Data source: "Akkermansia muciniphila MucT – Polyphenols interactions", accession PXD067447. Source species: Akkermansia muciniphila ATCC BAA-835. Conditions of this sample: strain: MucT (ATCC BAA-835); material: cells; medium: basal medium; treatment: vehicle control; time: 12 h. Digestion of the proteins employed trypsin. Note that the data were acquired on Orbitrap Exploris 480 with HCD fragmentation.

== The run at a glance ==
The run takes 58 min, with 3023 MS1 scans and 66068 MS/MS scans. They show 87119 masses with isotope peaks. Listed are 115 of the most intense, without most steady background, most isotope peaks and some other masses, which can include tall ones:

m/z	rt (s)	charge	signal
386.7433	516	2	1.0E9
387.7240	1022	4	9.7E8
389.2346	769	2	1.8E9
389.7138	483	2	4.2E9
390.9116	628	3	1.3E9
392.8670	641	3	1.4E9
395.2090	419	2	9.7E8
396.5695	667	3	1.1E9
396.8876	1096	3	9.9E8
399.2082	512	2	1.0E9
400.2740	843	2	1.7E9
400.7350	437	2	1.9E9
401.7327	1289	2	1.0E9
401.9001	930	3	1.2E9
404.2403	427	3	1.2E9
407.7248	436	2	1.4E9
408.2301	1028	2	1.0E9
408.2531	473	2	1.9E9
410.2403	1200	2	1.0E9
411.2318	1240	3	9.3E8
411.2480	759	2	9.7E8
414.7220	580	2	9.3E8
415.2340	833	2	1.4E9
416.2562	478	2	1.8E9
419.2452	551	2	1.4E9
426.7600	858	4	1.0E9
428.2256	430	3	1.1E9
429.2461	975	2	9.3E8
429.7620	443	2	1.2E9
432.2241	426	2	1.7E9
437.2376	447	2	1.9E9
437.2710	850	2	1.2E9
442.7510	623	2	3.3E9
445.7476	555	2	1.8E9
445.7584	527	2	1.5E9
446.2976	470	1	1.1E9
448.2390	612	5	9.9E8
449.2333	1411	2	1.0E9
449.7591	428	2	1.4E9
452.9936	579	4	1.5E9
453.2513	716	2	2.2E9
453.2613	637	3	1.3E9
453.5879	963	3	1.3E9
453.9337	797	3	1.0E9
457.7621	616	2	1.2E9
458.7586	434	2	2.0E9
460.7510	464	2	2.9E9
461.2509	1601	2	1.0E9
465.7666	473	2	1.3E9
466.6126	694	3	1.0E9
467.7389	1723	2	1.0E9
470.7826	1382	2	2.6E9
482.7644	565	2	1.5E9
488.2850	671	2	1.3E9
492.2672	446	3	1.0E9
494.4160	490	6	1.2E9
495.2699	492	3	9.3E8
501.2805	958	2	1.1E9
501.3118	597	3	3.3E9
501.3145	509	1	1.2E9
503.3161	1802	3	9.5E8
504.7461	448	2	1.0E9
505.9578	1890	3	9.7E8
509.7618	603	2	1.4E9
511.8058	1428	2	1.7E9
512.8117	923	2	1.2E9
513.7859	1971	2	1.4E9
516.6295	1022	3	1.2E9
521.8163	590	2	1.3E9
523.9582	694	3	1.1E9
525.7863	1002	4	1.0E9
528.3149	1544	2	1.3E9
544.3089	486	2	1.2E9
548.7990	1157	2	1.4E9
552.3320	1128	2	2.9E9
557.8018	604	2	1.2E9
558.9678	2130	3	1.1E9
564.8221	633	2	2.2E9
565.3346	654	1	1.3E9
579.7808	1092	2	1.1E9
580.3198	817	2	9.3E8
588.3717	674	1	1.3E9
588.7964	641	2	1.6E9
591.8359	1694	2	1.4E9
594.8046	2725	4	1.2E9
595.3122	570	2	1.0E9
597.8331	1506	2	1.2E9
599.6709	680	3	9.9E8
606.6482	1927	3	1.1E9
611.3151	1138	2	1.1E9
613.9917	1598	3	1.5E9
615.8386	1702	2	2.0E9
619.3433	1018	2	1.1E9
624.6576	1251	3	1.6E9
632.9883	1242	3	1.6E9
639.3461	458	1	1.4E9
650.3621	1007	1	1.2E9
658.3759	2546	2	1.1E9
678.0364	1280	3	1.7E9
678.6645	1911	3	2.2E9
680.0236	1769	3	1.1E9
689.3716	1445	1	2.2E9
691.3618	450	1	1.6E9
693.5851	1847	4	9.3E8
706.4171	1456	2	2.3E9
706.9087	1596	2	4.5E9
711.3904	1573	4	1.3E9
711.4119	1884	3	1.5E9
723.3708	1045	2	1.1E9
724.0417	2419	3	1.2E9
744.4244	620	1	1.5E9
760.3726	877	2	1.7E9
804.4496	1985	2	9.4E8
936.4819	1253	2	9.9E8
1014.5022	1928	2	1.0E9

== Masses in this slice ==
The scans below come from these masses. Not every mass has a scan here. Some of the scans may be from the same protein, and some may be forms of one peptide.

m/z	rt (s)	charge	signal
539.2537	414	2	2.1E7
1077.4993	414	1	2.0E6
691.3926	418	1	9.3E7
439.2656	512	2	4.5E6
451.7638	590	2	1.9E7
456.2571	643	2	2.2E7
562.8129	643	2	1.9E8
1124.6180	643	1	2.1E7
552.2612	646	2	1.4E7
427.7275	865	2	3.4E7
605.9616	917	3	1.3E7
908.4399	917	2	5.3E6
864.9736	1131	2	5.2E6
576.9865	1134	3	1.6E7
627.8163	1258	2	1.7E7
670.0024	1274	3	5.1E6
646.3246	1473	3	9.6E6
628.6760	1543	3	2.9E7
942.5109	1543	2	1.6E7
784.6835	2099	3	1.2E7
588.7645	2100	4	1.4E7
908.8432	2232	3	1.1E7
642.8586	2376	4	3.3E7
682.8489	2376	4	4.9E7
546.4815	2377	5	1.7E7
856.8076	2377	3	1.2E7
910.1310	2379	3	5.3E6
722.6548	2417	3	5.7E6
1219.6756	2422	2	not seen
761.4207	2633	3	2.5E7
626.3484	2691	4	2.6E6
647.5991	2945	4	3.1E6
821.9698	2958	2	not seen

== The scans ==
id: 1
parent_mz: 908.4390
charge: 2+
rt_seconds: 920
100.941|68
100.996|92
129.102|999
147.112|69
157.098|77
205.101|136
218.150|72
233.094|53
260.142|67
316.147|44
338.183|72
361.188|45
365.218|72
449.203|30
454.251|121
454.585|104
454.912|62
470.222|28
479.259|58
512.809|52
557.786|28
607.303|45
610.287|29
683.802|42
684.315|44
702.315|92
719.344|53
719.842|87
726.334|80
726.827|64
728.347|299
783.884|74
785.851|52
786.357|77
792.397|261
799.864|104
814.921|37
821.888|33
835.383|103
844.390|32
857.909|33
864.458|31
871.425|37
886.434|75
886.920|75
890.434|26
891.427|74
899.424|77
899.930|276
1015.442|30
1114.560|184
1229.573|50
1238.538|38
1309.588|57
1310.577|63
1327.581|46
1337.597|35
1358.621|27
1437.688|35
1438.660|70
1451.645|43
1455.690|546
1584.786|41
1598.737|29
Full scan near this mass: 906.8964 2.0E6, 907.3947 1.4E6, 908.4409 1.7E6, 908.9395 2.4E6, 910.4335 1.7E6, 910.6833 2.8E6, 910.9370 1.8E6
Shortlist: {"TMKPEDSRTYQNFAK": 0.99}
Protein: Pyruvate, phosphate dikinase (Amuc_1974, B2UNS1)
Peaks accounted for:
mz,ion
129.102,y(1)-18
1455.690,y(12)
728.347,y(12)^2
899.930,precursor-17^2
792.397,y(13)^2
1114.560,y(9)
205.101,a(2)
799.864,b(13)^2
835.383,b(14)^2
702.315,b(6)
719.842,y(12)-17^2
726.334,b(12)^2
899.424,precursor-18^2
783.884,y(13)-17^2
365.218,y(3)
218.150,y(2)
1438.660,y(12)-17
147.112,y(1)
260.142,internal-MK
479.259,y(4)
233.094,b(2)
719.344,y(12)-18^2
1229.573,y(10)
361.188,b(3)
684.315,b(6)-18
1451.645,b(12)
871.425,y(7)
1337.597,b(11)
1437.688,y(12)-18
857.909,y(14)^2
1598.737,b(13)
470.222,internal-KPED
557.786,y(9)^2
1358.621,y(11)

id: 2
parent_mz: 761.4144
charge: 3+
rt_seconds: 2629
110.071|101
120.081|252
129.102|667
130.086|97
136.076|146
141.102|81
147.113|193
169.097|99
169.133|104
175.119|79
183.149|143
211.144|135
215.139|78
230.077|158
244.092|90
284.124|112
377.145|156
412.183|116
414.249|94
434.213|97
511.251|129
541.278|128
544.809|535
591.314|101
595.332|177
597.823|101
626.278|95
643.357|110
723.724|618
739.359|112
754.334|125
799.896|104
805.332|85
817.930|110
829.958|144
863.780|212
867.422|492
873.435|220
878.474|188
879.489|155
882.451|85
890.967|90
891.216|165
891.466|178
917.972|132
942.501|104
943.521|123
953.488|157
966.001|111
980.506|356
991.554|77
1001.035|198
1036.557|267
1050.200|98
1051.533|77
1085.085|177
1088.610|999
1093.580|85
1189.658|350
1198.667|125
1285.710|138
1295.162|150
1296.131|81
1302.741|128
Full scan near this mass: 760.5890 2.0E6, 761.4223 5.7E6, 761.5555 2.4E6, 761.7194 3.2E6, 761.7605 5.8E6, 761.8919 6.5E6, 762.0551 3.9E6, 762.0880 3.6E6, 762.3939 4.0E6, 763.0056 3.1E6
Shortlist: {"IPADQVDQLLTPIFDREAIK": 0.90}
Protein: Pyruvate, phosphate dikinase (Amuc_1974, B2UNS1)
Peaks accounted for:
mz,ion
1088.610,y(9)
129.102,y(1)-18
723.724,y(19)^3
544.809,y(9)^2
867.422,b(8)
980.506,b(9)
1189.658,y(10)
1036.557,y(18)^2
120.081,Imm-F
1001.035,y(17)^2
147.113,y(1)
878.474,y(7)
595.332,y(10)^2
1085.085,y(19)^2
879.489,y(15)^2
829.958,y(14)^2
183.149,a(2)
1285.710,y(11)-17
211.144,b(2)
511.251,internal-PADQV
1302.741,y(11)
943.521,y(16)^2
412.183,internal-PADQ
284.124,internal-PAD
739.359,b(7)
643.357,y(11)-17^2
169.097,internal-PA
130.086,y(1)-17
626.278,internal-PADQVD
244.092,internal-DQ
1093.580,b(10)
141.102,internal-PA-28
215.139,internal-LT
991.554,y(8)

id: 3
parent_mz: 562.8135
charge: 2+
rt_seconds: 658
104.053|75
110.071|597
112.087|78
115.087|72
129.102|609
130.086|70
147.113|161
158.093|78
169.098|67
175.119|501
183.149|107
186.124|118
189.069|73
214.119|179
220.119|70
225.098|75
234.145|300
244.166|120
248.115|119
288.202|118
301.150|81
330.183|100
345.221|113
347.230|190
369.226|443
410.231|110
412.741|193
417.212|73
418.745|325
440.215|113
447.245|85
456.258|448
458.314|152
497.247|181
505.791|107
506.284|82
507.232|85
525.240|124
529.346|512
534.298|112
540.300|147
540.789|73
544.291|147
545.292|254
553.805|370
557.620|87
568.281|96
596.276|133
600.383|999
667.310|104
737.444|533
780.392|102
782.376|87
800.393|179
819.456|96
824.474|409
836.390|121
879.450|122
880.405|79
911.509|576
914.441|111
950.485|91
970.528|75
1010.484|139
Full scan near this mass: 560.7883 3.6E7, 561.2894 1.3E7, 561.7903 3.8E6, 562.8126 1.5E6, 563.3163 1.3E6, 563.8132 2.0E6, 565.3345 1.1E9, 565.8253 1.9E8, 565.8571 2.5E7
Shortlist: {"GGVSSHAALVAR": 0.99}
Protein: Pyruvate, phosphate dikinase (Amuc_1974, B2UNS1)
Peaks accounted for:
mz,ion
600.383,y(6)
110.071,Imm-H
911.509,y(9)
737.444,y(7)
529.346,y(5)
175.119,y(1)
456.258,y(9)^2
369.226,y(7)^2
824.474,y(8)
553.805,precursor-18^2
412.741,y(8)^2
497.247,a(6)
214.119,b(3)
458.314,y(4)
596.276,b(7)
525.240,b(6)
186.124,a(3)
345.221,y(3)
534.298,y(11)^2
505.791,y(10)^2
667.310,b(8)
780.392,b(9)
568.281,a(7)
447.245,y(9)-18^2
507.232,b(6)-18
301.150,b(4)
158.093,y(1)-17
112.087,Imm-R-17
225.098,internal-SH

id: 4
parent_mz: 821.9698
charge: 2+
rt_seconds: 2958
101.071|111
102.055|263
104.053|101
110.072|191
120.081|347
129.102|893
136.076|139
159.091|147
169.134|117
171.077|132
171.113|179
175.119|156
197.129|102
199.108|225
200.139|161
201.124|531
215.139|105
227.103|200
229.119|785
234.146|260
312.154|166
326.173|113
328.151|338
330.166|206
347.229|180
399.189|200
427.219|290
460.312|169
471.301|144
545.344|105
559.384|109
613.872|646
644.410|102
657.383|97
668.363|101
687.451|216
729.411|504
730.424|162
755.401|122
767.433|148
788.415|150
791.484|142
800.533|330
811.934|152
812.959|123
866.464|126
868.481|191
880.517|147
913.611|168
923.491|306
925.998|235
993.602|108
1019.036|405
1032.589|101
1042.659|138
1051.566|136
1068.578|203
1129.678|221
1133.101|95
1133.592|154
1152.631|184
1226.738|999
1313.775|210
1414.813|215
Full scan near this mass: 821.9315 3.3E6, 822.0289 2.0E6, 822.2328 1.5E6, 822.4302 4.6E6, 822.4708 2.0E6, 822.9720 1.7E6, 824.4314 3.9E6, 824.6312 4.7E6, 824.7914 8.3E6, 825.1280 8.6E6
Shortlist: {"VETSPSEIIQVLISK": 0.99}
Protein: Pyruvate, phosphate dikinase (Amuc_1974, B2UNS1)
Peaks accounted for:
mz,ion
1226.738,y(11)
129.102,y(1)-18
229.119,b(2)
613.872,y(11)^2
201.124,a(2)
800.533,y(7)
102.055,Imm-E
234.146,y(2)
1129.678,y(10)
687.451,y(6)
1414.813,y(13)
1313.775,y(12)
330.166,b(3)
399.189,b(4)-18
347.229,y(3)
460.312,y(4)
913.611,y(8)
312.154,b(3)-18
1042.659,y(9)
812.959,precursor-18^2
101.071,Imm-Q
559.384,y(5)
668.363,internal-PSEIIQ
657.383,y(12)^2
Probable co-eluting peptide: TPEVWDILEEVTKGHPVMLNR [z=3] - y(1) 175.119, b(2) 199.108, b(3) 328.151, b(4) 427.219, y(6) 729.411, y(7) 866.464, y(8) 923.491, y(10) 1152.631

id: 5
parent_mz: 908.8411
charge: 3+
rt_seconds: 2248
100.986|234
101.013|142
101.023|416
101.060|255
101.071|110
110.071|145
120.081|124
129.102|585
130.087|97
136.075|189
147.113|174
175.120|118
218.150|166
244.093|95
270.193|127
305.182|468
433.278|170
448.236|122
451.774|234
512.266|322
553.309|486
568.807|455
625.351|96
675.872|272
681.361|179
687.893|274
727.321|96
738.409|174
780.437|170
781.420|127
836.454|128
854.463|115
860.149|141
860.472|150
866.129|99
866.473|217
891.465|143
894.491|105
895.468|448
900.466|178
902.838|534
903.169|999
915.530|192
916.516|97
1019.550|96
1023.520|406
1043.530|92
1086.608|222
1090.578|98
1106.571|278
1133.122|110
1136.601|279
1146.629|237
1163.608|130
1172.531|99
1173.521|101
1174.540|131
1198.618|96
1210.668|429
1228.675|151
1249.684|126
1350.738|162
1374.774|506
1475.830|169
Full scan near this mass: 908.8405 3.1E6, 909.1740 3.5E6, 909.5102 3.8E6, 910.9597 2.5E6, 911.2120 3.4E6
Shortlist: {"RIPADQVDQLLTPIFDREAIKSAK": 0.99}
Protein: Pyruvate, phosphate dikinase (Amuc_1974, B2UNS1)
Peaks accounted for:
mz,ion
903.169,precursor-17^3
129.102,y(1)-18
902.838,precursor-18^3
1374.774,y(12)
553.309,b(5)
305.182,y(3)
568.807,b(10)^2
895.468,b(8)
1210.668,b(21)^2
1023.520,b(9)
512.266,b(9)^2
1136.601,b(10)
687.893,y(12)^2
675.872,b(12)^2
1146.629,b(20)^2
451.774,y(8)^2
1086.608,y(19)^2
915.530,y(16)^2
681.361,b(6)
147.113,y(1)
738.409,y(13)^2
433.278,y(4)
780.437,b(7)
1475.830,y(13)
218.150,y(2)
1350.738,b(12)
270.193,b(2)
1249.684,b(11)
120.081,Imm-F
448.236,b(8)^2
175.120,b(3)-18^2
101.071,Imm-Q
130.087,y(1)-17
625.351,b(11)^2
244.093,internal-DQ

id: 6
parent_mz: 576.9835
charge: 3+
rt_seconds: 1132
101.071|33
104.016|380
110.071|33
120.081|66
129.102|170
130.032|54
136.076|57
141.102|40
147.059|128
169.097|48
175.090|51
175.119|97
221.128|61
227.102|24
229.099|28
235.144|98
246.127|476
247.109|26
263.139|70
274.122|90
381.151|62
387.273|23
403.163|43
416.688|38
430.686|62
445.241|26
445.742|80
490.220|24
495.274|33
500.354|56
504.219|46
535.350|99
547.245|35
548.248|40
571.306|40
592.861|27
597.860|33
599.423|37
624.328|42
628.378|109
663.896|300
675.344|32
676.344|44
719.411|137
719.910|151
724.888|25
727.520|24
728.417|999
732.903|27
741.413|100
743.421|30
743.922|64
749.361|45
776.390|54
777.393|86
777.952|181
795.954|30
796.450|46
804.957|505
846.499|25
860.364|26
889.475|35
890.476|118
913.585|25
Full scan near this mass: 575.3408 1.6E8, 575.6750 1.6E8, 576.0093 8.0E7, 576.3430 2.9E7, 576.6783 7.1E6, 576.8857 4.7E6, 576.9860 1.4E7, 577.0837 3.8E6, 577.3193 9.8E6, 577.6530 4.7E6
Shortlist: {"C[Propionamide]VEAADRGEKVLLVR": 0.90}
Protein: Pyruvate, phosphate dikinase (Amuc_1974, B2UNS1)
Peaks accounted for:
mz,ion
728.417,y(13)^2
246.127,a(2)
663.896,y(12)^2
777.952,y(14)^2
719.910,y(13)-17^2
719.411,y(13)-18^2
147.059,a(1)
628.378,y(11)^2
535.350,y(9)^2
175.119,y(1)
274.122,b(2)
500.354,y(4)
403.163,b(3)
571.306,precursor-17^3
599.423,y(5)
592.861,y(10)^2
913.585,y(8)
727.520,y(6)
387.273,y(3)

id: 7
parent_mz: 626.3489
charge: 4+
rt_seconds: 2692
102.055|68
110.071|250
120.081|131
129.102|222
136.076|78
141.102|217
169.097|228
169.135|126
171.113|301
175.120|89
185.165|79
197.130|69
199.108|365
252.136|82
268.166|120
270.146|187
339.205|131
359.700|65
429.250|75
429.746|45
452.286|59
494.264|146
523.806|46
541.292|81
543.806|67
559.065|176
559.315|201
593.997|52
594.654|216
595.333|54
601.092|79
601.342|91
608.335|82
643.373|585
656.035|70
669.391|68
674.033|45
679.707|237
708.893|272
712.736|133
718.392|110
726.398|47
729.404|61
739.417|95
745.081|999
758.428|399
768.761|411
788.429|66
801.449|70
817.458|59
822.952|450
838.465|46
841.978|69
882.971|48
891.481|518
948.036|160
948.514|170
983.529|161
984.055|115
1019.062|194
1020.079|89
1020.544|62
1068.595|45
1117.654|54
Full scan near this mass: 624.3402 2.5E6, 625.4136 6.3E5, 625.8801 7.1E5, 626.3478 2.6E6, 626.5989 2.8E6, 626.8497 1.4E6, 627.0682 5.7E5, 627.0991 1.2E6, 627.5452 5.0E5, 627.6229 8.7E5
Shortlist: {"TPAPVAALHEVMPAAFNELVRIR": 0.99}
Protein: Pyruvate, phosphate dikinase (Amuc_1974, B2UNS1)
Peaks accounted for:
mz,ion
745.081,y(20)^3
643.373,y(11)^2
891.481,y(15)^2
822.952,y(14)^2
768.761,y(21)^3
758.428,y(13)^2
199.108,b(2)
171.113,a(2)
708.893,y(12)^2
110.071,Imm-H
679.707,y(18)^3
169.097,internal-PA
141.102,internal-PA-28
594.654,y(15)^3
559.315,y(20)^4 M+1
1019.062,y(18)^2
270.146,b(3)
559.065,y(20)^4
983.529,y(17)^2
948.036,y(16)^2
494.264,b(10)^2
712.736,y(19)^3
120.081,Imm-F
339.205,internal-APVA
169.135,internal-PV-28
268.166,internal-APV
175.120,y(1)
608.335,b(7)
252.136,b(3)-18
429.250,y(11)^3
656.035,y(17)^3
197.130,internal-PV
102.055,Imm-E
543.806,b(11)^2
452.286,internal-PVAAL
1117.654,y(9)
882.971,y(15)-17^2
523.806,y(8)^2
429.746,b(9)^2
1068.595,y(19)^2

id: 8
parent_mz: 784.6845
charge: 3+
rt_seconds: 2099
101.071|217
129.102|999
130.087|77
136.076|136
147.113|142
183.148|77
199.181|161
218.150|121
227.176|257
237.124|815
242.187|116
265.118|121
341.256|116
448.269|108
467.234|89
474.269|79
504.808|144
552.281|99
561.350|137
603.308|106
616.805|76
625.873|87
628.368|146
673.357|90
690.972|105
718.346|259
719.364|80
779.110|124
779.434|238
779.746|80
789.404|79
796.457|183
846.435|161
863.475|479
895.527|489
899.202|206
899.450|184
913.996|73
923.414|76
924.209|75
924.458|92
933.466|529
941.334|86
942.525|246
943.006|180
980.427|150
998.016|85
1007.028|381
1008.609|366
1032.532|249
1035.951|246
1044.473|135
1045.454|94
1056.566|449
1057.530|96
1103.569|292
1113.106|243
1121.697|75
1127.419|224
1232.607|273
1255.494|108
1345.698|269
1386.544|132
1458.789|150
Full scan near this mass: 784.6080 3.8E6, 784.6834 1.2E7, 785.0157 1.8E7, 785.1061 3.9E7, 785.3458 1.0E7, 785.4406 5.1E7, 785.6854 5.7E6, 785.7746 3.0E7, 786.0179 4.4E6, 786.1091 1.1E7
Shortlist: {"TYQNFAKLMQWCDDCT[Dehydrated]KM[Oxidation]K": 0.25, "TYQNFAKLMQWCD[Dehydrated]DCTKM[Oxidation]K": 0.05, "TYQNFAKLMQWCDD[Dehydrated]CTKM[Oxidation]K": 0.05}
Protein: Pyruvate, phosphate dikinase (Amuc_1974, B2UNS1), if the peptide is right
Peaks accounted for (first sequence):
mz,ion
129.102,y(1)-18
237.124,a(2)
1035.951,y(17)-17^2
1127.419,y(9)
101.071,Imm-Q
980.427,y(16)^2
147.113,y(1)
136.076,Imm-Y
1044.473,y(17)^2
1386.544,y(11)
265.118,b(2)
1255.494,y(10)
941.334,y(8)
130.087,y(1)-17
923.414,y(15)^2

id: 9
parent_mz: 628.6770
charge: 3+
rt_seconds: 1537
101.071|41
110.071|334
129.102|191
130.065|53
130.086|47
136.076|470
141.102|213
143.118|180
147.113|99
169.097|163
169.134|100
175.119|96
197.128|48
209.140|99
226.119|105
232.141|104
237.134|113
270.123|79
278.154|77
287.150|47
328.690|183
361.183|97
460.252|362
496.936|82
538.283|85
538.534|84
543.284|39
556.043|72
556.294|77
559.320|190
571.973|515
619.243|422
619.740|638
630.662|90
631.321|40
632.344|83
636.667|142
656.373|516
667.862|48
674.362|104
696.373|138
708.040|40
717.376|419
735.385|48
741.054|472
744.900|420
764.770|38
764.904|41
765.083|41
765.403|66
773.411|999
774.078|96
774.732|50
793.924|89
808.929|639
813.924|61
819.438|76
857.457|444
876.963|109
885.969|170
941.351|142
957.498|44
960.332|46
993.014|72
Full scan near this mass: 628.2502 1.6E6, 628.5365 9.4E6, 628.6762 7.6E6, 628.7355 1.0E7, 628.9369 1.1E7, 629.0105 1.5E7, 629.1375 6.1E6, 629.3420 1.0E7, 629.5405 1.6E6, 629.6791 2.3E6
Shortlist: {"GLPAGPGAATGRIYLNAER": 0.98}
Protein: Pyruvate, phosphate dikinase (Amuc_1974, B2UNS1)
Peaks accounted for:
mz,ion
773.411,y(15)^2
808.929,y(16)^2
571.973,y(17)^3
136.076,Imm-Y
857.457,y(17)^2
744.900,y(14)^2
143.118,a(2)
696.373,y(13)^2
226.119,internal-PAG
674.362,b(9)-18
175.119,y(1)
632.344,y(11)^2
765.403,y(15)-17^2 M+1
667.862,y(12)^2
764.904,y(15)-17^2
Probable co-eluting peptide: HVDGKELHIRLSSNPSHLEAVYPVVEGR [z=5] - y(2) 232.141, b(2) 237.134, y(3) 361.183, y(4) 460.252, y(5) 559.320, y(6) 656.373, y(7) 819.438

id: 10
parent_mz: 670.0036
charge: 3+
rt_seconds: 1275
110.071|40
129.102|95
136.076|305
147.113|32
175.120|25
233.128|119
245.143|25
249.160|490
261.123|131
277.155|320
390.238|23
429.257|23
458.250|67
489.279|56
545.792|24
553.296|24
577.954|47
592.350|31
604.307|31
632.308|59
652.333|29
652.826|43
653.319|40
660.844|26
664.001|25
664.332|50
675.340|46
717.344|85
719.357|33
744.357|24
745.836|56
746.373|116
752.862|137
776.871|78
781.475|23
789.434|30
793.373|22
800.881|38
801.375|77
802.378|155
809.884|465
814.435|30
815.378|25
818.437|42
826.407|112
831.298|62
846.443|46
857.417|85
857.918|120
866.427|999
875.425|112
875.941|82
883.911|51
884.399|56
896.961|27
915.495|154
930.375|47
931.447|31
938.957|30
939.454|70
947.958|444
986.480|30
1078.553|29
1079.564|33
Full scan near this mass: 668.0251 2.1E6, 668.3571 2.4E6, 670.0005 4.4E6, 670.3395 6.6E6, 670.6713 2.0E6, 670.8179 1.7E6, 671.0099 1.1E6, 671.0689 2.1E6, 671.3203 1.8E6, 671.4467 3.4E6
Shortlist: {"IYLNAERC[Propionamide]VEAADRGEK": 0.70}
Protein: Pyruvate, phosphate dikinase (Amuc_1974, B2UNS1), if the peptide is right
Peaks accounted for:
mz,ion
866.427,y(15)^2
249.160,a(2)
809.884,y(14)^2
947.958,y(16)^2
277.155,b(2)
136.076,Imm-Y
752.862,y(13)^2
857.918,b(15)-18^2
746.373,y(7)
875.425,y(8)
129.102,y(1)-18
717.344,y(12)^2
857.417,y(8)-18
801.375,y(14)-17^2
939.454,y(16)-17^2
632.308,y(16)^3
489.279,y(4)
664.332,precursor-17^3
577.954,y(15)^3
675.340,y(6)
652.826,y(11)^2
800.881,y(14)-18^2
147.113,y(1)
604.307,y(5)
931.447,b(16)^2
938.957,y(16)-18^2
245.143,y(4)^2
664.001,precursor-18^3
744.357,y(13)-17^2
390.238,b(3)

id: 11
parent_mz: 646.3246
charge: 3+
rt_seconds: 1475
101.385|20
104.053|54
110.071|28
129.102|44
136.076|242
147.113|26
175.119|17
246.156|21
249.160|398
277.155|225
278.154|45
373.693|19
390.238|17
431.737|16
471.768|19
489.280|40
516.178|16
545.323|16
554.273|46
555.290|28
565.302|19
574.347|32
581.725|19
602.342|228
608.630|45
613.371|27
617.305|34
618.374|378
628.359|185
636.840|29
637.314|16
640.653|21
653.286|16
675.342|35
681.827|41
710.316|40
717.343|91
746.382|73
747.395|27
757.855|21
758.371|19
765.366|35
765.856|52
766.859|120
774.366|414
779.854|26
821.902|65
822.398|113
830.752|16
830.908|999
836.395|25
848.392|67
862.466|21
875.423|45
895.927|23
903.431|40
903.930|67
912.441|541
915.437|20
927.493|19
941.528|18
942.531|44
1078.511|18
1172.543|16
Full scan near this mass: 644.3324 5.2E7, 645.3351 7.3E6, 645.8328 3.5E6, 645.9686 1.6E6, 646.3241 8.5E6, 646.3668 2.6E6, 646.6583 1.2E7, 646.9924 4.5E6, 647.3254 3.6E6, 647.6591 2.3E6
Shortlist: {"IYLNAERCVEAADRGEK": 0.99}
Protein: Pyruvate, phosphate dikinase (Amuc_1974, B2UNS1)
Peaks accounted for:
mz,ion
830.908,y(15)^2
912.441,y(16)^2
774.366,y(14)^2
249.160,a(2)
136.076,Imm-Y
277.155,b(2)
822.398,b(15)-18^2
717.343,y(13)^2
746.382,y(7)
903.930,y(16)-17^2
821.902,y(15)-18^2
765.856,y(14)-17^2
554.273,y(15)^3
608.630,y(16)^3
875.423,y(8)
129.102,y(1)-18
681.827,y(12)^2
903.431,y(16)-18^2
489.280,y(4)
675.342,y(6)
765.366,y(14)-18^2
617.305,y(11)^2
147.113,y(1)
895.927,b(16)^2
640.653,precursor-17^3
373.693,y(7)^2
390.238,b(3)

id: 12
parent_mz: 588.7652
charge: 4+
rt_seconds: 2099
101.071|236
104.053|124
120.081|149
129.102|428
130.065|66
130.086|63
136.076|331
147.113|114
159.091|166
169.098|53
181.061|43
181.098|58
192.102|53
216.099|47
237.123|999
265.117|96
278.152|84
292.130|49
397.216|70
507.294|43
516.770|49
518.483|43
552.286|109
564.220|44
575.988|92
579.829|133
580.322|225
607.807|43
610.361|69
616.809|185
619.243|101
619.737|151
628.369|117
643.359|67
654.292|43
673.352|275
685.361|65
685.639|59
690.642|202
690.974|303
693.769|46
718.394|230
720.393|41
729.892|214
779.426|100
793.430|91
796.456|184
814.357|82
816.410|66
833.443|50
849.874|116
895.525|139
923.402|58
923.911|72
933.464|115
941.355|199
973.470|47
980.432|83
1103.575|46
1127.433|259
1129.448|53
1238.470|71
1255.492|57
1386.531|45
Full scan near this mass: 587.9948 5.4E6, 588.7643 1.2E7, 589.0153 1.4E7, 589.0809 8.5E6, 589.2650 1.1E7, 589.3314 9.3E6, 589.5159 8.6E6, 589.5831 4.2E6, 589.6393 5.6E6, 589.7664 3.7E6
Shortlist: {"TYQNFAKLMQWCDDCT[Dehydrated]KM[Oxidation]K": 0.55, "TYQNFAKLMQWCD[Dehydrated]DCTKM[Oxidation]K": 0.15, "TYQNFAKLMQWCDD[Dehydrated]CTKM[Oxidation]K": 0.15}
Protein: Pyruvate, phosphate dikinase (Amuc_1974, B2UNS1)
Peaks accounted for (first sequence):
mz,ion
237.123,a(2)
129.102,y(1)-18
136.076,Imm-Y
1127.433,y(9)
101.071,Imm-Q
941.355,y(8)
159.091,Imm-W
619.737,y(10)-17^2
120.081,Imm-F
104.053,Imm-M
849.874,y(14)^2
147.113,y(1)
619.243,y(10)-18^2
265.117,b(2)
980.432,y(16)^2
814.357,y(13)^2
923.911,y(15)^2 M+1
1238.470,y(10)-17
130.086,y(1)-17
923.402,y(15)^2
1255.492,y(10)
169.098,y(4)^3
292.130,internal-YQ
693.769,y(11)^2
1386.531,y(11)
564.220,y(9)^2
654.292,b(5)

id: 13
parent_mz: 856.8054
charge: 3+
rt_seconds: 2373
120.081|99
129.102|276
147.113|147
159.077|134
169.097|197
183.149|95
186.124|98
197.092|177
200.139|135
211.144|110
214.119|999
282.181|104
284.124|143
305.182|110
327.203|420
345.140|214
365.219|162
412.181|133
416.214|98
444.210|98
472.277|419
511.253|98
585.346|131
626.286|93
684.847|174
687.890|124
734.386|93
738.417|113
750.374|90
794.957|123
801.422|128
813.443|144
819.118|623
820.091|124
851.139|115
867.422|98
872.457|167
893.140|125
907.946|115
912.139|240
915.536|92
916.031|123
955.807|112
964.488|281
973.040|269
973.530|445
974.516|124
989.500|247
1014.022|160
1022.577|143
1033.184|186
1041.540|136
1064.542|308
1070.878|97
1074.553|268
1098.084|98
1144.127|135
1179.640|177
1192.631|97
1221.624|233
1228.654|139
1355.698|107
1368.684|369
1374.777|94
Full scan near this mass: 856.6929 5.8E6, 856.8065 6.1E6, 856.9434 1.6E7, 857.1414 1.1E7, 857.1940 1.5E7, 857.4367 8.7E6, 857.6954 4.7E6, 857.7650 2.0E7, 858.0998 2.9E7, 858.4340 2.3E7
Against scan 5, the neutral mass is about 156.11 Da lighter. The peaks in common include scan 5's y(1), y(3), y(12), y(12)^2, y(13)^2 and y(16)^2. Moved by the same mass: scan 5's b(9) to 867.422 (b(8) here).
Shortlist: {"IPADQVDQLLTPIFDREAIKSAK": 0.99}
Protein: Pyruvate, phosphate dikinase (Amuc_1974, B2UNS1)
Peaks accounted for:
mz,ion
819.118,y(22)^3
129.102,y(1)-18
973.040,y(17)^2
1179.640,y(21)^2
147.113,y(1)
1022.577,y(18)^2
200.139,y(2)-18
1144.127,y(20)^2
687.890,y(12)^2
794.957,y(14)^2
916.031,y(16)^2 M+1
851.139,precursor-17^3
738.417,y(13)^2
211.144,b(2)
305.182,y(3)
282.181,b(3)
120.081,Imm-F
867.422,b(8)
183.149,a(2)
1374.777,y(12)
915.536,y(16)^2
Probable co-eluting peptide: VNLMTMGPEGAKITNASQLVFFTTATDRNPAK [z=4] - b(2) 214.119, b(3) 327.203, y(5) 585.346, y(7) 801.422, y(8) 872.457, y(10) 1074.553, y(11) 1221.624, y(12) 1368.684

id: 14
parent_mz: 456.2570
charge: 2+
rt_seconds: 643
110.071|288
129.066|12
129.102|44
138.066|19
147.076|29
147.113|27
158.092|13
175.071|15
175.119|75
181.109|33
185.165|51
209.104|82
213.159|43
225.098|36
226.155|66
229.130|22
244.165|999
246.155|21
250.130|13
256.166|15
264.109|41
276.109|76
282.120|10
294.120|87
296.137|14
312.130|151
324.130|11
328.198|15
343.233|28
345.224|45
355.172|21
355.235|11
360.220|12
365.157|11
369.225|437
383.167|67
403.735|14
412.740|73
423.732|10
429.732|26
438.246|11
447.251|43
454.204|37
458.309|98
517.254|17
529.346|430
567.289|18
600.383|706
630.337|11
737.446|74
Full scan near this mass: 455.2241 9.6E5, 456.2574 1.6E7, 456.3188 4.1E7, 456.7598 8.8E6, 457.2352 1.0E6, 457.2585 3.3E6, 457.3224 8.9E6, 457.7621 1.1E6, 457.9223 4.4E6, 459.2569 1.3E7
Relative to scan 3, the neutral mass is about 213.11 Da lighter. The two peak together, so the shorter may have broken off the longer in the ion source. The peaks in common include scan 3's y(1), y(3), y(4), y(5), y(6), y(7), y(7)^2 and y(8)^2. Moved by the same mass: that scan's b(6) to 312.130 (b(3) here), b(7) to 383.167 (b(4) here), b(8) to 454.204 (b(5) here), b(9) to 567.289 (b(6) here).
Shortlist: {"SSHAALVAR": 0.99}
Protein: Pyruvate, phosphate dikinase (Amuc_1974, B2UNS1)
Peaks accounted for:
mz,ion
600.383,y(6)
369.225,y(7)^2
529.346,y(5)
110.071,Imm-H
312.130,b(3)
458.309,y(4)
294.120,b(3)-18
209.104,internal-HA
175.119,y(1)
737.446,y(7)
412.740,y(8)^2
383.167,b(4)
185.165,internal-LV-28
345.224,y(3)
447.251,precursor-18^2
213.159,internal-LV
454.204,b(5)
225.098,internal-SH
181.109,internal-HA-28
147.076,a(2)
229.130,y(2)-17
355.172,a(4)
246.155,y(2)
567.289,b(6)
328.198,y(3)-17
175.071,b(2)
256.166,internal-AAL
403.735,y(8)-18^2
296.137,internal-SHA
158.092,y(1)-17
365.157,b(4)-18
355.235,internal-AALV

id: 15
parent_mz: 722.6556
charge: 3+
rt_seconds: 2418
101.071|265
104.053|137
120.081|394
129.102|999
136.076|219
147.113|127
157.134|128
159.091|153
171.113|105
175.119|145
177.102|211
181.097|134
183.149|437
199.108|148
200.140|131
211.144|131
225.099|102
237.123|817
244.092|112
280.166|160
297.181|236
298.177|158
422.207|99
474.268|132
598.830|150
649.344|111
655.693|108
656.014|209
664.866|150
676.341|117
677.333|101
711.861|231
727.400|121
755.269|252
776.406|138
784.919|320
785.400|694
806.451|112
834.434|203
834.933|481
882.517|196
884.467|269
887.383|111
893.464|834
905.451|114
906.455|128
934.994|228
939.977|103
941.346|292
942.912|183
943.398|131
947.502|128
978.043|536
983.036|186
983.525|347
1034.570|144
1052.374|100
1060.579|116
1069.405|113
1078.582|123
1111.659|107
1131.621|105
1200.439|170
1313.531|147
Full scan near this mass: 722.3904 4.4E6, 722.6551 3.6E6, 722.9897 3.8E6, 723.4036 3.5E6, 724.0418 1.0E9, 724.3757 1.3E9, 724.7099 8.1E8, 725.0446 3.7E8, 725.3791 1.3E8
Shortlist: {"TYQNFAKLMQWCDDC[Propionamide]TK": 0.75}
Protein: Pyruvate, phosphate dikinase (Amuc_1974, B2UNS1), if the peptide is right
Peaks accounted for:
mz,ion
129.102,y(1)-18
237.123,a(2)
120.081,Imm-F
941.346,y(7)
101.071,Imm-Q
755.269,y(6)
136.076,Imm-Y
942.912,y(15)-17^2
1200.439,y(9)
159.091,Imm-W
1313.531,y(10)
104.053,Imm-M
147.113,y(1)
1069.405,y(8)
887.383,y(14)^2
1052.374,y(8)-17
422.207,y(3)

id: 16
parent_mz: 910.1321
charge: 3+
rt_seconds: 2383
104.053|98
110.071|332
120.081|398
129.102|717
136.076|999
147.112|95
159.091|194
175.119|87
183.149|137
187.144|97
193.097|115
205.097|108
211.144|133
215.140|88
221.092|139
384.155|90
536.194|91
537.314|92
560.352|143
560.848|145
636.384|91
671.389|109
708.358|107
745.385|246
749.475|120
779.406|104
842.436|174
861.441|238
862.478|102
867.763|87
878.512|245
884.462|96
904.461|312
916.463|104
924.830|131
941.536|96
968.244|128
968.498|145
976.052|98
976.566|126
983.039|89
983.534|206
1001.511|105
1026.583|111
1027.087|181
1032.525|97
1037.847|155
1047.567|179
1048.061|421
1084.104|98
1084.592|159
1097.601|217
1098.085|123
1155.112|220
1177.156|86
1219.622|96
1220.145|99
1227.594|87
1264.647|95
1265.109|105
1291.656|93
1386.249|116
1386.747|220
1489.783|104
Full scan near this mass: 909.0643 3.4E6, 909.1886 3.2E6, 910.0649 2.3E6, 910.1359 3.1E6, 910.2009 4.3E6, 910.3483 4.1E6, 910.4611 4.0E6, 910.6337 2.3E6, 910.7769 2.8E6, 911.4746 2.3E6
Shortlist: {"FGSEDVEDTKLSADDLKELVSRFK": 0.90}
Protein: Pyruvate, phosphate dikinase (Amuc_1974, B2UNS1)
Peaks accounted for:
mz,ion
129.102,y(1)-18
1048.061,y(18)^2 M+1
120.081,Imm-F
904.461,precursor-17^3
878.512,y(7)
983.534,y(17)^2 M+1
1047.567,y(18)^2
560.352,y(9)^2
749.475,y(6)
205.097,b(2)
1489.783,y(13)-18
147.112,y(1)
1291.656,b(23)^2
537.314,y(4)
536.194,b(5)
636.384,y(5)
983.039,y(17)^2

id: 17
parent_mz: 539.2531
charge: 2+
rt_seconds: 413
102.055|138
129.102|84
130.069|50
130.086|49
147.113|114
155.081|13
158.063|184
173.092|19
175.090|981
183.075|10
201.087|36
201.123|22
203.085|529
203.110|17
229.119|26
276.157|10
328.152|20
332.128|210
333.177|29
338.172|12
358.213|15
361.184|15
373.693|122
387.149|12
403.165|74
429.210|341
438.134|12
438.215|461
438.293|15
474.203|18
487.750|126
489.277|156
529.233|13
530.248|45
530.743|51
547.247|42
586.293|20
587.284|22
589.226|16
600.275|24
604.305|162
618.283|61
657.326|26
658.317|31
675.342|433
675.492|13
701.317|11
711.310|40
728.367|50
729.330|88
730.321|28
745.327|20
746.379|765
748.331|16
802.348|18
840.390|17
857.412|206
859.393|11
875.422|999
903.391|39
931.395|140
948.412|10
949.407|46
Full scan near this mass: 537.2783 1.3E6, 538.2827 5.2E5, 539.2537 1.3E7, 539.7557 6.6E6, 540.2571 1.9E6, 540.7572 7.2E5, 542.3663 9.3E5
Compared with scan 11, the neutral mass is about 859.46 Da lighter. Recurring here: scan 11's y(1), y(4), y(6), y(7), y(7)^2 and y(8).
Shortlist: {"CVEAADRGEK": 0.99}
Protein: Pyruvate, phosphate dikinase (Amuc_1974, B2UNS1)
Peaks accounted for:
mz,ion
875.422,y(8)
175.090,a(2)
746.379,y(7)
203.085,b(2)
438.215,y(8)^2
675.342,y(6)
429.210,y(8)-18^2
332.128,b(3)
857.412,y(8)-18
604.305,y(5)
489.277,y(4)
931.395,b(9)
102.055,Imm-E
487.750,y(9)^2
373.693,y(7)^2
147.113,y(1)
129.102,y(1)-18
403.165,b(4)
530.743,precursor-17^2
728.367,y(7)-18
130.086,y(1)-17
530.248,precursor-18^2
201.087,internal-EA
658.317,y(6)-17
333.177,y(3)
657.326,y(6)-18
229.119,internal-VE
201.123,internal-VE-28
587.284,y(5)-17
586.293,y(5)-18
745.327,b(7)
173.092,internal-EA-28
802.348,b(8)
474.203,b(5)
589.226,b(6)
338.172,y(6)^2
387.149,internal-EAAD
183.075,internal-EA-18
276.157,y(2)

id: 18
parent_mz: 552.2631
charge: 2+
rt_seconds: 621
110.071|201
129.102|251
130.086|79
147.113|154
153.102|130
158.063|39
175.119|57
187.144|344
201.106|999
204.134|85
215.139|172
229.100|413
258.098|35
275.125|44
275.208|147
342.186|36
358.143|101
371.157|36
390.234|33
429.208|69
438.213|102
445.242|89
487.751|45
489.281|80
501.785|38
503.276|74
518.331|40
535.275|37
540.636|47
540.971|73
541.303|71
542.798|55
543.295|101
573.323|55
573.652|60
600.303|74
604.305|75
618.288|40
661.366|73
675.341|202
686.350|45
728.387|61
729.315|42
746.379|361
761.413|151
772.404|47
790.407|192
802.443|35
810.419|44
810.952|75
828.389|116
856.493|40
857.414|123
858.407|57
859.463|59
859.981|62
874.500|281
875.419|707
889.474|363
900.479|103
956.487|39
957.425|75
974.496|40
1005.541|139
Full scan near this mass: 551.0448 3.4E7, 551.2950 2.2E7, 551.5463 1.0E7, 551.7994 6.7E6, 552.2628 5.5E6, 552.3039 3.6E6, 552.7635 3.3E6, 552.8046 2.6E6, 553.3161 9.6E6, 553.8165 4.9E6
Against scan 17, the neutral mass is about 26.02 Da heavier. The peaks in common include scan 17's y(1), y(4), y(5), y(6), y(7), y(8), y(8)^2 and y(9)^2. Moved by the same mass: scan 17's b(2) to 229.100, b(3) to 358.143.
Shortlist: {"[Delta:H(2)C(2)]-CVEAADRGEK": 0.80}
Protein: Pyruvate, phosphate dikinase (Amuc_1974, B2UNS1), if the peptide is right
Peaks accounted for:
mz,ion
201.106,a(2)
875.419,y(8)
229.100,b(2)
746.379,y(7)
129.102,y(1)-18
675.341,y(6)
147.113,y(1)
857.414,y(8)-18
438.213,y(8)^2
358.143,b(3)
489.281,y(4)
130.086,y(1)-17
604.305,y(5)
429.208,y(8)-18^2
858.407,y(8)-17
487.751,y(9)^2
974.496,y(9)
956.487,y(9)-18

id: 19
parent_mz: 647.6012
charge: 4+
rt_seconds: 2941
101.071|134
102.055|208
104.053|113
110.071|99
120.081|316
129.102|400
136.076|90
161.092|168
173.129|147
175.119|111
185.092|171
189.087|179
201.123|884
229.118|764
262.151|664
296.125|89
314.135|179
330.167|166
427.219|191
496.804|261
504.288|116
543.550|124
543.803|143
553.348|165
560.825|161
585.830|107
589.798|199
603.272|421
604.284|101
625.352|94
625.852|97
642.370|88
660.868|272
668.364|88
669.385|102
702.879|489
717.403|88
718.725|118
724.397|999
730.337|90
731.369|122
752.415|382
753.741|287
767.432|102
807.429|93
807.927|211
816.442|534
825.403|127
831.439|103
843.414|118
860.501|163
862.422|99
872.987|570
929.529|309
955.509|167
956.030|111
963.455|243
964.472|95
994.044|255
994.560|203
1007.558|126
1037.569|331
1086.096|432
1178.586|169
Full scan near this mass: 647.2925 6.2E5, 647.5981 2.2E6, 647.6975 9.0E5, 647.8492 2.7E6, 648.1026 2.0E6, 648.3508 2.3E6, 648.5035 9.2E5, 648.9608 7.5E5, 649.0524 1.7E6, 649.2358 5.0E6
Relative to scan 4, this peptide measures about 944.45 Da heavier. Recurring here: scan 4's b(2) and b(3). Shifted by that mass, divided by the ion's charge: scan 4's y(2) to 1178.586 (y(10) here), y(11)^2 to 1086.096 (y(19)^2 here).
Shortlist: {"VETSPSEIIQVLISKTMKPEDSR": 0.99}
Protein: Pyruvate, phosphate dikinase (Amuc_1974, B2UNS1)
Peaks accounted for:
mz,ion
724.397,y(19)^3
201.123,a(2)
229.118,b(2)
262.151,y(2)
872.987,y(15)^2
816.442,y(14)^2
702.879,y(12)^2
1086.096,y(19)^2
603.272,y(5)
752.415,y(13)^2
1037.569,y(18)^2
929.529,y(16)^2
994.044,y(17)^2
963.455,y(8)
807.927,y(14)-17^2
102.055,Imm-E
589.798,y(10)^2
427.219,internal-PSEI
314.135,internal-PSE
189.087,internal-TS
185.092,internal-SP
1178.586,y(10)
161.092,internal-TS-28
330.167,b(3)
101.071,Imm-Q
825.403,b(8)-18
731.369,y(6)
843.414,b(8)
104.053,Imm-M
175.119,y(1)
862.422,y(7)
807.429,y(14)-18^2
730.337,b(7)
296.125,internal-PSE-18
668.364,internal-PSEIIQ

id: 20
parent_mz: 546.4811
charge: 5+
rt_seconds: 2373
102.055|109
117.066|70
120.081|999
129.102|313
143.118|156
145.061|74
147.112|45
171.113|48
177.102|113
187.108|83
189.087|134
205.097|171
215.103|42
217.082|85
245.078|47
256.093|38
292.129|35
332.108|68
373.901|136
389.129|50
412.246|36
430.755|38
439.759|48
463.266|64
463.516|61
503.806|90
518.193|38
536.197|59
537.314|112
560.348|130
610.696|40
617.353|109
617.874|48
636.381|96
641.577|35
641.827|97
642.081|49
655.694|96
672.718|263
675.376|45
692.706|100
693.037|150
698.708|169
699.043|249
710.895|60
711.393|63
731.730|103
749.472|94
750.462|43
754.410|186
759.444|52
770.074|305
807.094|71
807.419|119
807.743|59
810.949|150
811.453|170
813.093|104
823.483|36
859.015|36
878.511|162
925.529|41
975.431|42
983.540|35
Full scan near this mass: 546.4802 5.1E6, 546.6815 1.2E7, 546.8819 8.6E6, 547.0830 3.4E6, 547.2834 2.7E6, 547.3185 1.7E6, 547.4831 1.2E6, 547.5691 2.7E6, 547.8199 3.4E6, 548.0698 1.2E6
The same neutral mass as scan 16, at another charge and at about the same time. Recurring here: that scan's b(2), b(5), y(1), y(4), y(5), y(6), y(7) and y(9)^2.
Shortlist: {"FGSEDVEDTKLSADDLKELVSRFK": 0.99}
Protein: Pyruvate, phosphate dikinase (Amuc_1974, B2UNS1)
Peaks accounted for:
mz,ion
120.081,Imm-F
129.102,y(1)-18
770.074,y(20)^3
699.043,y(18)^3 M+1
754.410,y(13)^2
205.097,b(2)
811.453,y(14)^2 M+1
698.708,y(18)^3
878.511,y(7)
810.949,y(14)^2
373.901,y(9)^3
189.087,internal-SE-28
560.348,y(9)^2
177.102,a(2)
537.314,y(4)
617.353,y(16)^3
102.055,Imm-E
813.093,y(21)^3
731.730,y(19)^3
636.381,y(5)
655.694,y(17)^3
749.472,y(6)
503.806,y(8)^2
217.082,internal-SE
187.108,internal-VS
145.061,internal-GS
117.066,internal-GS-28
332.108,internal-SED
711.393,y(12)^2 M+1
710.895,y(12)^2
536.197,b(5)
389.129,internal-GSED
439.759,y(7)^2
245.078,internal-ED
147.112,y(1)
675.376,y(11)^2
215.103,internal-DV
925.529,y(16)^2
518.193,b(5)-18
430.755,y(7)-18^2
412.246,y(10)^3
292.129,b(3)

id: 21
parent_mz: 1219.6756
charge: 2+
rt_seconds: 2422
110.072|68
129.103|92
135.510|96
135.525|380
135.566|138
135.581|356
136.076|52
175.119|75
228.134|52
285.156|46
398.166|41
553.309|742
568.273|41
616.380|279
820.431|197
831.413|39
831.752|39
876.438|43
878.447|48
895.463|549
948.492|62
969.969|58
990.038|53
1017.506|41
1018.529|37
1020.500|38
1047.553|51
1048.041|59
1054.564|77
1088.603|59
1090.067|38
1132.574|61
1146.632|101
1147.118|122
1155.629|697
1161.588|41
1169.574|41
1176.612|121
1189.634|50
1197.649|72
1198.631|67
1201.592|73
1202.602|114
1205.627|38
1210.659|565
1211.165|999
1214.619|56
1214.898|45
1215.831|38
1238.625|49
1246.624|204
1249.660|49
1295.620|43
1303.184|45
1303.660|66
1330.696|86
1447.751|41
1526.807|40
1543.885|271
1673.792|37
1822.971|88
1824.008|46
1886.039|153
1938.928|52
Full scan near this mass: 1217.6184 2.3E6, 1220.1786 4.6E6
Compared with scan 5, the neutral mass is about 286.16 Da lighter. Shared peaks include that scan's b(5), b(8) and b(20)^2. Shifted by that mass: that scan's y(12) to 1088.603 (y(9) here).
Shortlist: {"RIPADQVDQLLTPIFDREAIK": 0.90}
Protein: Pyruvate, phosphate dikinase (Amuc_1974, B2UNS1)
Peaks accounted for:
mz,ion
1211.165,precursor-17^2
553.309,b(5)
1210.659,precursor-18^2
895.463,b(8)
616.380,y(5)
1543.885,y(13)
1886.039,y(16)
1146.632,b(20)^2
129.103,y(1)-18
1822.971,b(16)
1054.564,b(18)^2
1088.603,y(9)
990.038,b(17)^2
228.134,internal-QV
878.447,b(8)-17
1090.067,b(19)^2

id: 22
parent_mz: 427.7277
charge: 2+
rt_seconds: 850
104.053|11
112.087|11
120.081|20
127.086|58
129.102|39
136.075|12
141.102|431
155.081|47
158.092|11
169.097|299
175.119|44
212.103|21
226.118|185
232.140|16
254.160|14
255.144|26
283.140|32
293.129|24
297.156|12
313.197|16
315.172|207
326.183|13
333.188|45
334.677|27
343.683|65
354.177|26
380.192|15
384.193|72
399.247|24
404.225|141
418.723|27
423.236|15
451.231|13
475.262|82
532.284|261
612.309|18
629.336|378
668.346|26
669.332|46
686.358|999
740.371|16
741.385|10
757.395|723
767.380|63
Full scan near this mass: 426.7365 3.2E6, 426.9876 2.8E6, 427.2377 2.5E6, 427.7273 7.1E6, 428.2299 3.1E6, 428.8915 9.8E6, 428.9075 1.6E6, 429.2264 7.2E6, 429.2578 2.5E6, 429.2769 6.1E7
Shortlist: {"PAGPGAATGR": 0.99}
Protein: Pyruvate, phosphate dikinase (Amuc_1974, B2UNS1)
Peaks accounted for:
mz,ion
686.358,y(8)
757.395,y(9)
141.102,a(2)
629.336,y(7)
169.097,b(2)
532.284,y(6)
315.172,y(7)^2
226.118,b(3)
404.225,y(4)
475.262,y(5)
343.683,y(8)^2
127.086,internal-GP-28
155.081,internal-GP
669.332,y(8)-17
333.188,y(3)
175.119,y(1)
283.140,internal-AGPG
418.723,precursor-18^2
334.677,y(8)-18^2
668.346,y(8)-18
212.103,internal-GPG
612.309,y(7)-17
232.140,y(2)
740.371,y(9)-17
423.236,a(6)
380.192,b(5)
451.231,b(6)
297.156,internal-PGAA
112.087,Imm-R-17
158.092,y(1)-17

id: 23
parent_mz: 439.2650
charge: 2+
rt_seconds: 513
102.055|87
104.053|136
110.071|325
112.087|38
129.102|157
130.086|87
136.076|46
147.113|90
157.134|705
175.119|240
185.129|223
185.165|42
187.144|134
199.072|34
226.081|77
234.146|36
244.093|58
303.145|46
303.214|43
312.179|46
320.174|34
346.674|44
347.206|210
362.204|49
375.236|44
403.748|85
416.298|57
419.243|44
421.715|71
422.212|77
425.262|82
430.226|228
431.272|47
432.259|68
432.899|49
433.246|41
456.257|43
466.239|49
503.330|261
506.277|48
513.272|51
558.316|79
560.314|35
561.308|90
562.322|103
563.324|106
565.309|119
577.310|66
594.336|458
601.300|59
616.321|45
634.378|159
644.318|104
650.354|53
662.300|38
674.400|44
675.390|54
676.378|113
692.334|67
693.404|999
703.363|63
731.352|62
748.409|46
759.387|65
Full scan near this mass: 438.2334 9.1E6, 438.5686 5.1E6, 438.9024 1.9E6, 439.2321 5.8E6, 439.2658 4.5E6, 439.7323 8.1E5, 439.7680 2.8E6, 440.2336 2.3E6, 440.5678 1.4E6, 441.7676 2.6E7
Shortlist: {"AIVYRQK": 0.98}
Protein: Pyruvate, phosphate dikinase (Amuc_1974, B2UNS1)
Peaks accounted for:
mz,ion
693.404,y(5)
157.134,a(2)
594.336,y(4)
185.129,b(2)
347.206,y(5)^2
129.102,y(1)-18
676.378,y(5)-17
147.113,y(1)
130.086,y(1)-17
403.748,y(6)^2
577.310,y(4)-17
431.272,y(3)
136.076,Imm-Y
419.243,internal-VYR
112.087,Imm-R-17
320.174,internal-YR

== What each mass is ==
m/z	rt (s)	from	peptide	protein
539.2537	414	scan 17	CVEAADRGEK	Pyruvate, phosphate dikinase (B2UNS1)
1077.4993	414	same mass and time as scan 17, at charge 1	CVEAADRGEK	Pyruvate, phosphate dikinase (B2UNS1)
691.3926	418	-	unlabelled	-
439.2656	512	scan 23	AIVYRQK	Pyruvate, phosphate dikinase (B2UNS1)
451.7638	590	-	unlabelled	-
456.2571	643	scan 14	SSHAALVAR	Pyruvate, phosphate dikinase (B2UNS1)
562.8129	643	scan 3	GGVSSHAALVAR	Pyruvate, phosphate dikinase (B2UNS1)
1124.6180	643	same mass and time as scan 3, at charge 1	GGVSSHAALVAR	Pyruvate, phosphate dikinase (B2UNS1)
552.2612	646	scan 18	[Delta:H(2)C(2)]-CVEAADRGEK (uncertain)	Pyruvate, phosphate dikinase (B2UNS1), if the peptide is right
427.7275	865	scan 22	PAGPGAATGR	Pyruvate, phosphate dikinase (B2UNS1)
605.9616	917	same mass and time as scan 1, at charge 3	TMKPEDSRTYQNFAK	Pyruvate, phosphate dikinase (B2UNS1)
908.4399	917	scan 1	TMKPEDSRTYQNFAK	Pyruvate, phosphate dikinase (B2UNS1)
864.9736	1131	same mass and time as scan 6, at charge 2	C[Propionamide]VEAADRGEKVLLVR	Pyruvate, phosphate dikinase (B2UNS1)
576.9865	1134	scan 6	C[Propionamide]VEAADRGEKVLLVR	Pyruvate, phosphate dikinase (B2UNS1)
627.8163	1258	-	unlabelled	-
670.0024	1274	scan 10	IYLNAERC[Propionamide]VEAADRGEK (uncertain)	Pyruvate, phosphate dikinase (B2UNS1), if the peptide is right
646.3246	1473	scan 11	IYLNAERCVEAADRGEK	Pyruvate, phosphate dikinase (B2UNS1)
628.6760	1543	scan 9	GLPAGPGAATGRIYLNAER	Pyruvate, phosphate dikinase (B2UNS1)
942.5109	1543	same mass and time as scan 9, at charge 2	GLPAGPGAATGRIYLNAER	Pyruvate, phosphate dikinase (B2UNS1)
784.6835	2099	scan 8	TYQNFAKLMQWCDDCT[Dehydrated]KM[Oxidation]K (only a guess)	Pyruvate, phosphate dikinase (B2UNS1), if the peptide is right
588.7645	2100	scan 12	TYQNFAKLMQWCDDCT[Dehydrated]KM[Oxidation]K (site uncertain)	Pyruvate, phosphate dikinase (B2UNS1)
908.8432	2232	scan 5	RIPADQVDQLLTPIFDREAIKSAK	Pyruvate, phosphate dikinase (B2UNS1)
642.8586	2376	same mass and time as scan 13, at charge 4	IPADQVDQLLTPIFDREAIKSAK	Pyruvate, phosphate dikinase (B2UNS1)
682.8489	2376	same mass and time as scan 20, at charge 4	FGSEDVEDTKLSADDLKELVSRFK	Pyruvate, phosphate dikinase (B2UNS1)
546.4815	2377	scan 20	FGSEDVEDTKLSADDLKELVSRFK	Pyruvate, phosphate dikinase (B2UNS1)
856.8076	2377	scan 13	IPADQVDQLLTPIFDREAIKSAK	Pyruvate, phosphate dikinase (B2UNS1)
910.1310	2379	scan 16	FGSEDVEDTKLSADDLKELVSRFK	Pyruvate, phosphate dikinase (B2UNS1)
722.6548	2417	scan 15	TYQNFAKLMQWCDDC[Propionamide]TK (uncertain)	Pyruvate, phosphate dikinase (B2UNS1), if the peptide is right
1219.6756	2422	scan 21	RIPADQVDQLLTPIFDREAIK	Pyruvate, phosphate dikinase (B2UNS1)
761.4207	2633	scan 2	IPADQVDQLLTPIFDREAIK	Pyruvate, phosphate dikinase (B2UNS1)
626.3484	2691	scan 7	TPAPVAALHEVMPAAFNELVRIR	Pyruvate, phosphate dikinase (B2UNS1)
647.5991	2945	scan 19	VETSPSEIIQVLISKTMKPEDSR	Pyruvate, phosphate dikinase (B2UNS1)
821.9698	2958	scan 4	VETSPSEIIQVLISK	Pyruvate, phosphate dikinase (B2UNS1)

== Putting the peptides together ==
- Scans 1, 2, 3, 4, 5, 6, 7, 9, 11, 12, 13, 14, 16, 17, 19, 20, 21, 22 and 23: 18 peptides of Pyruvate, phosphate dikinase (Amuc_1974, B2UNS1). These scans cover residues 186-209, 244-250, 311-333, 391-414, 419-452, 474-485 and 534-575 of its 914 residues. Scans 8, 10, 15 and 18 may belong here too.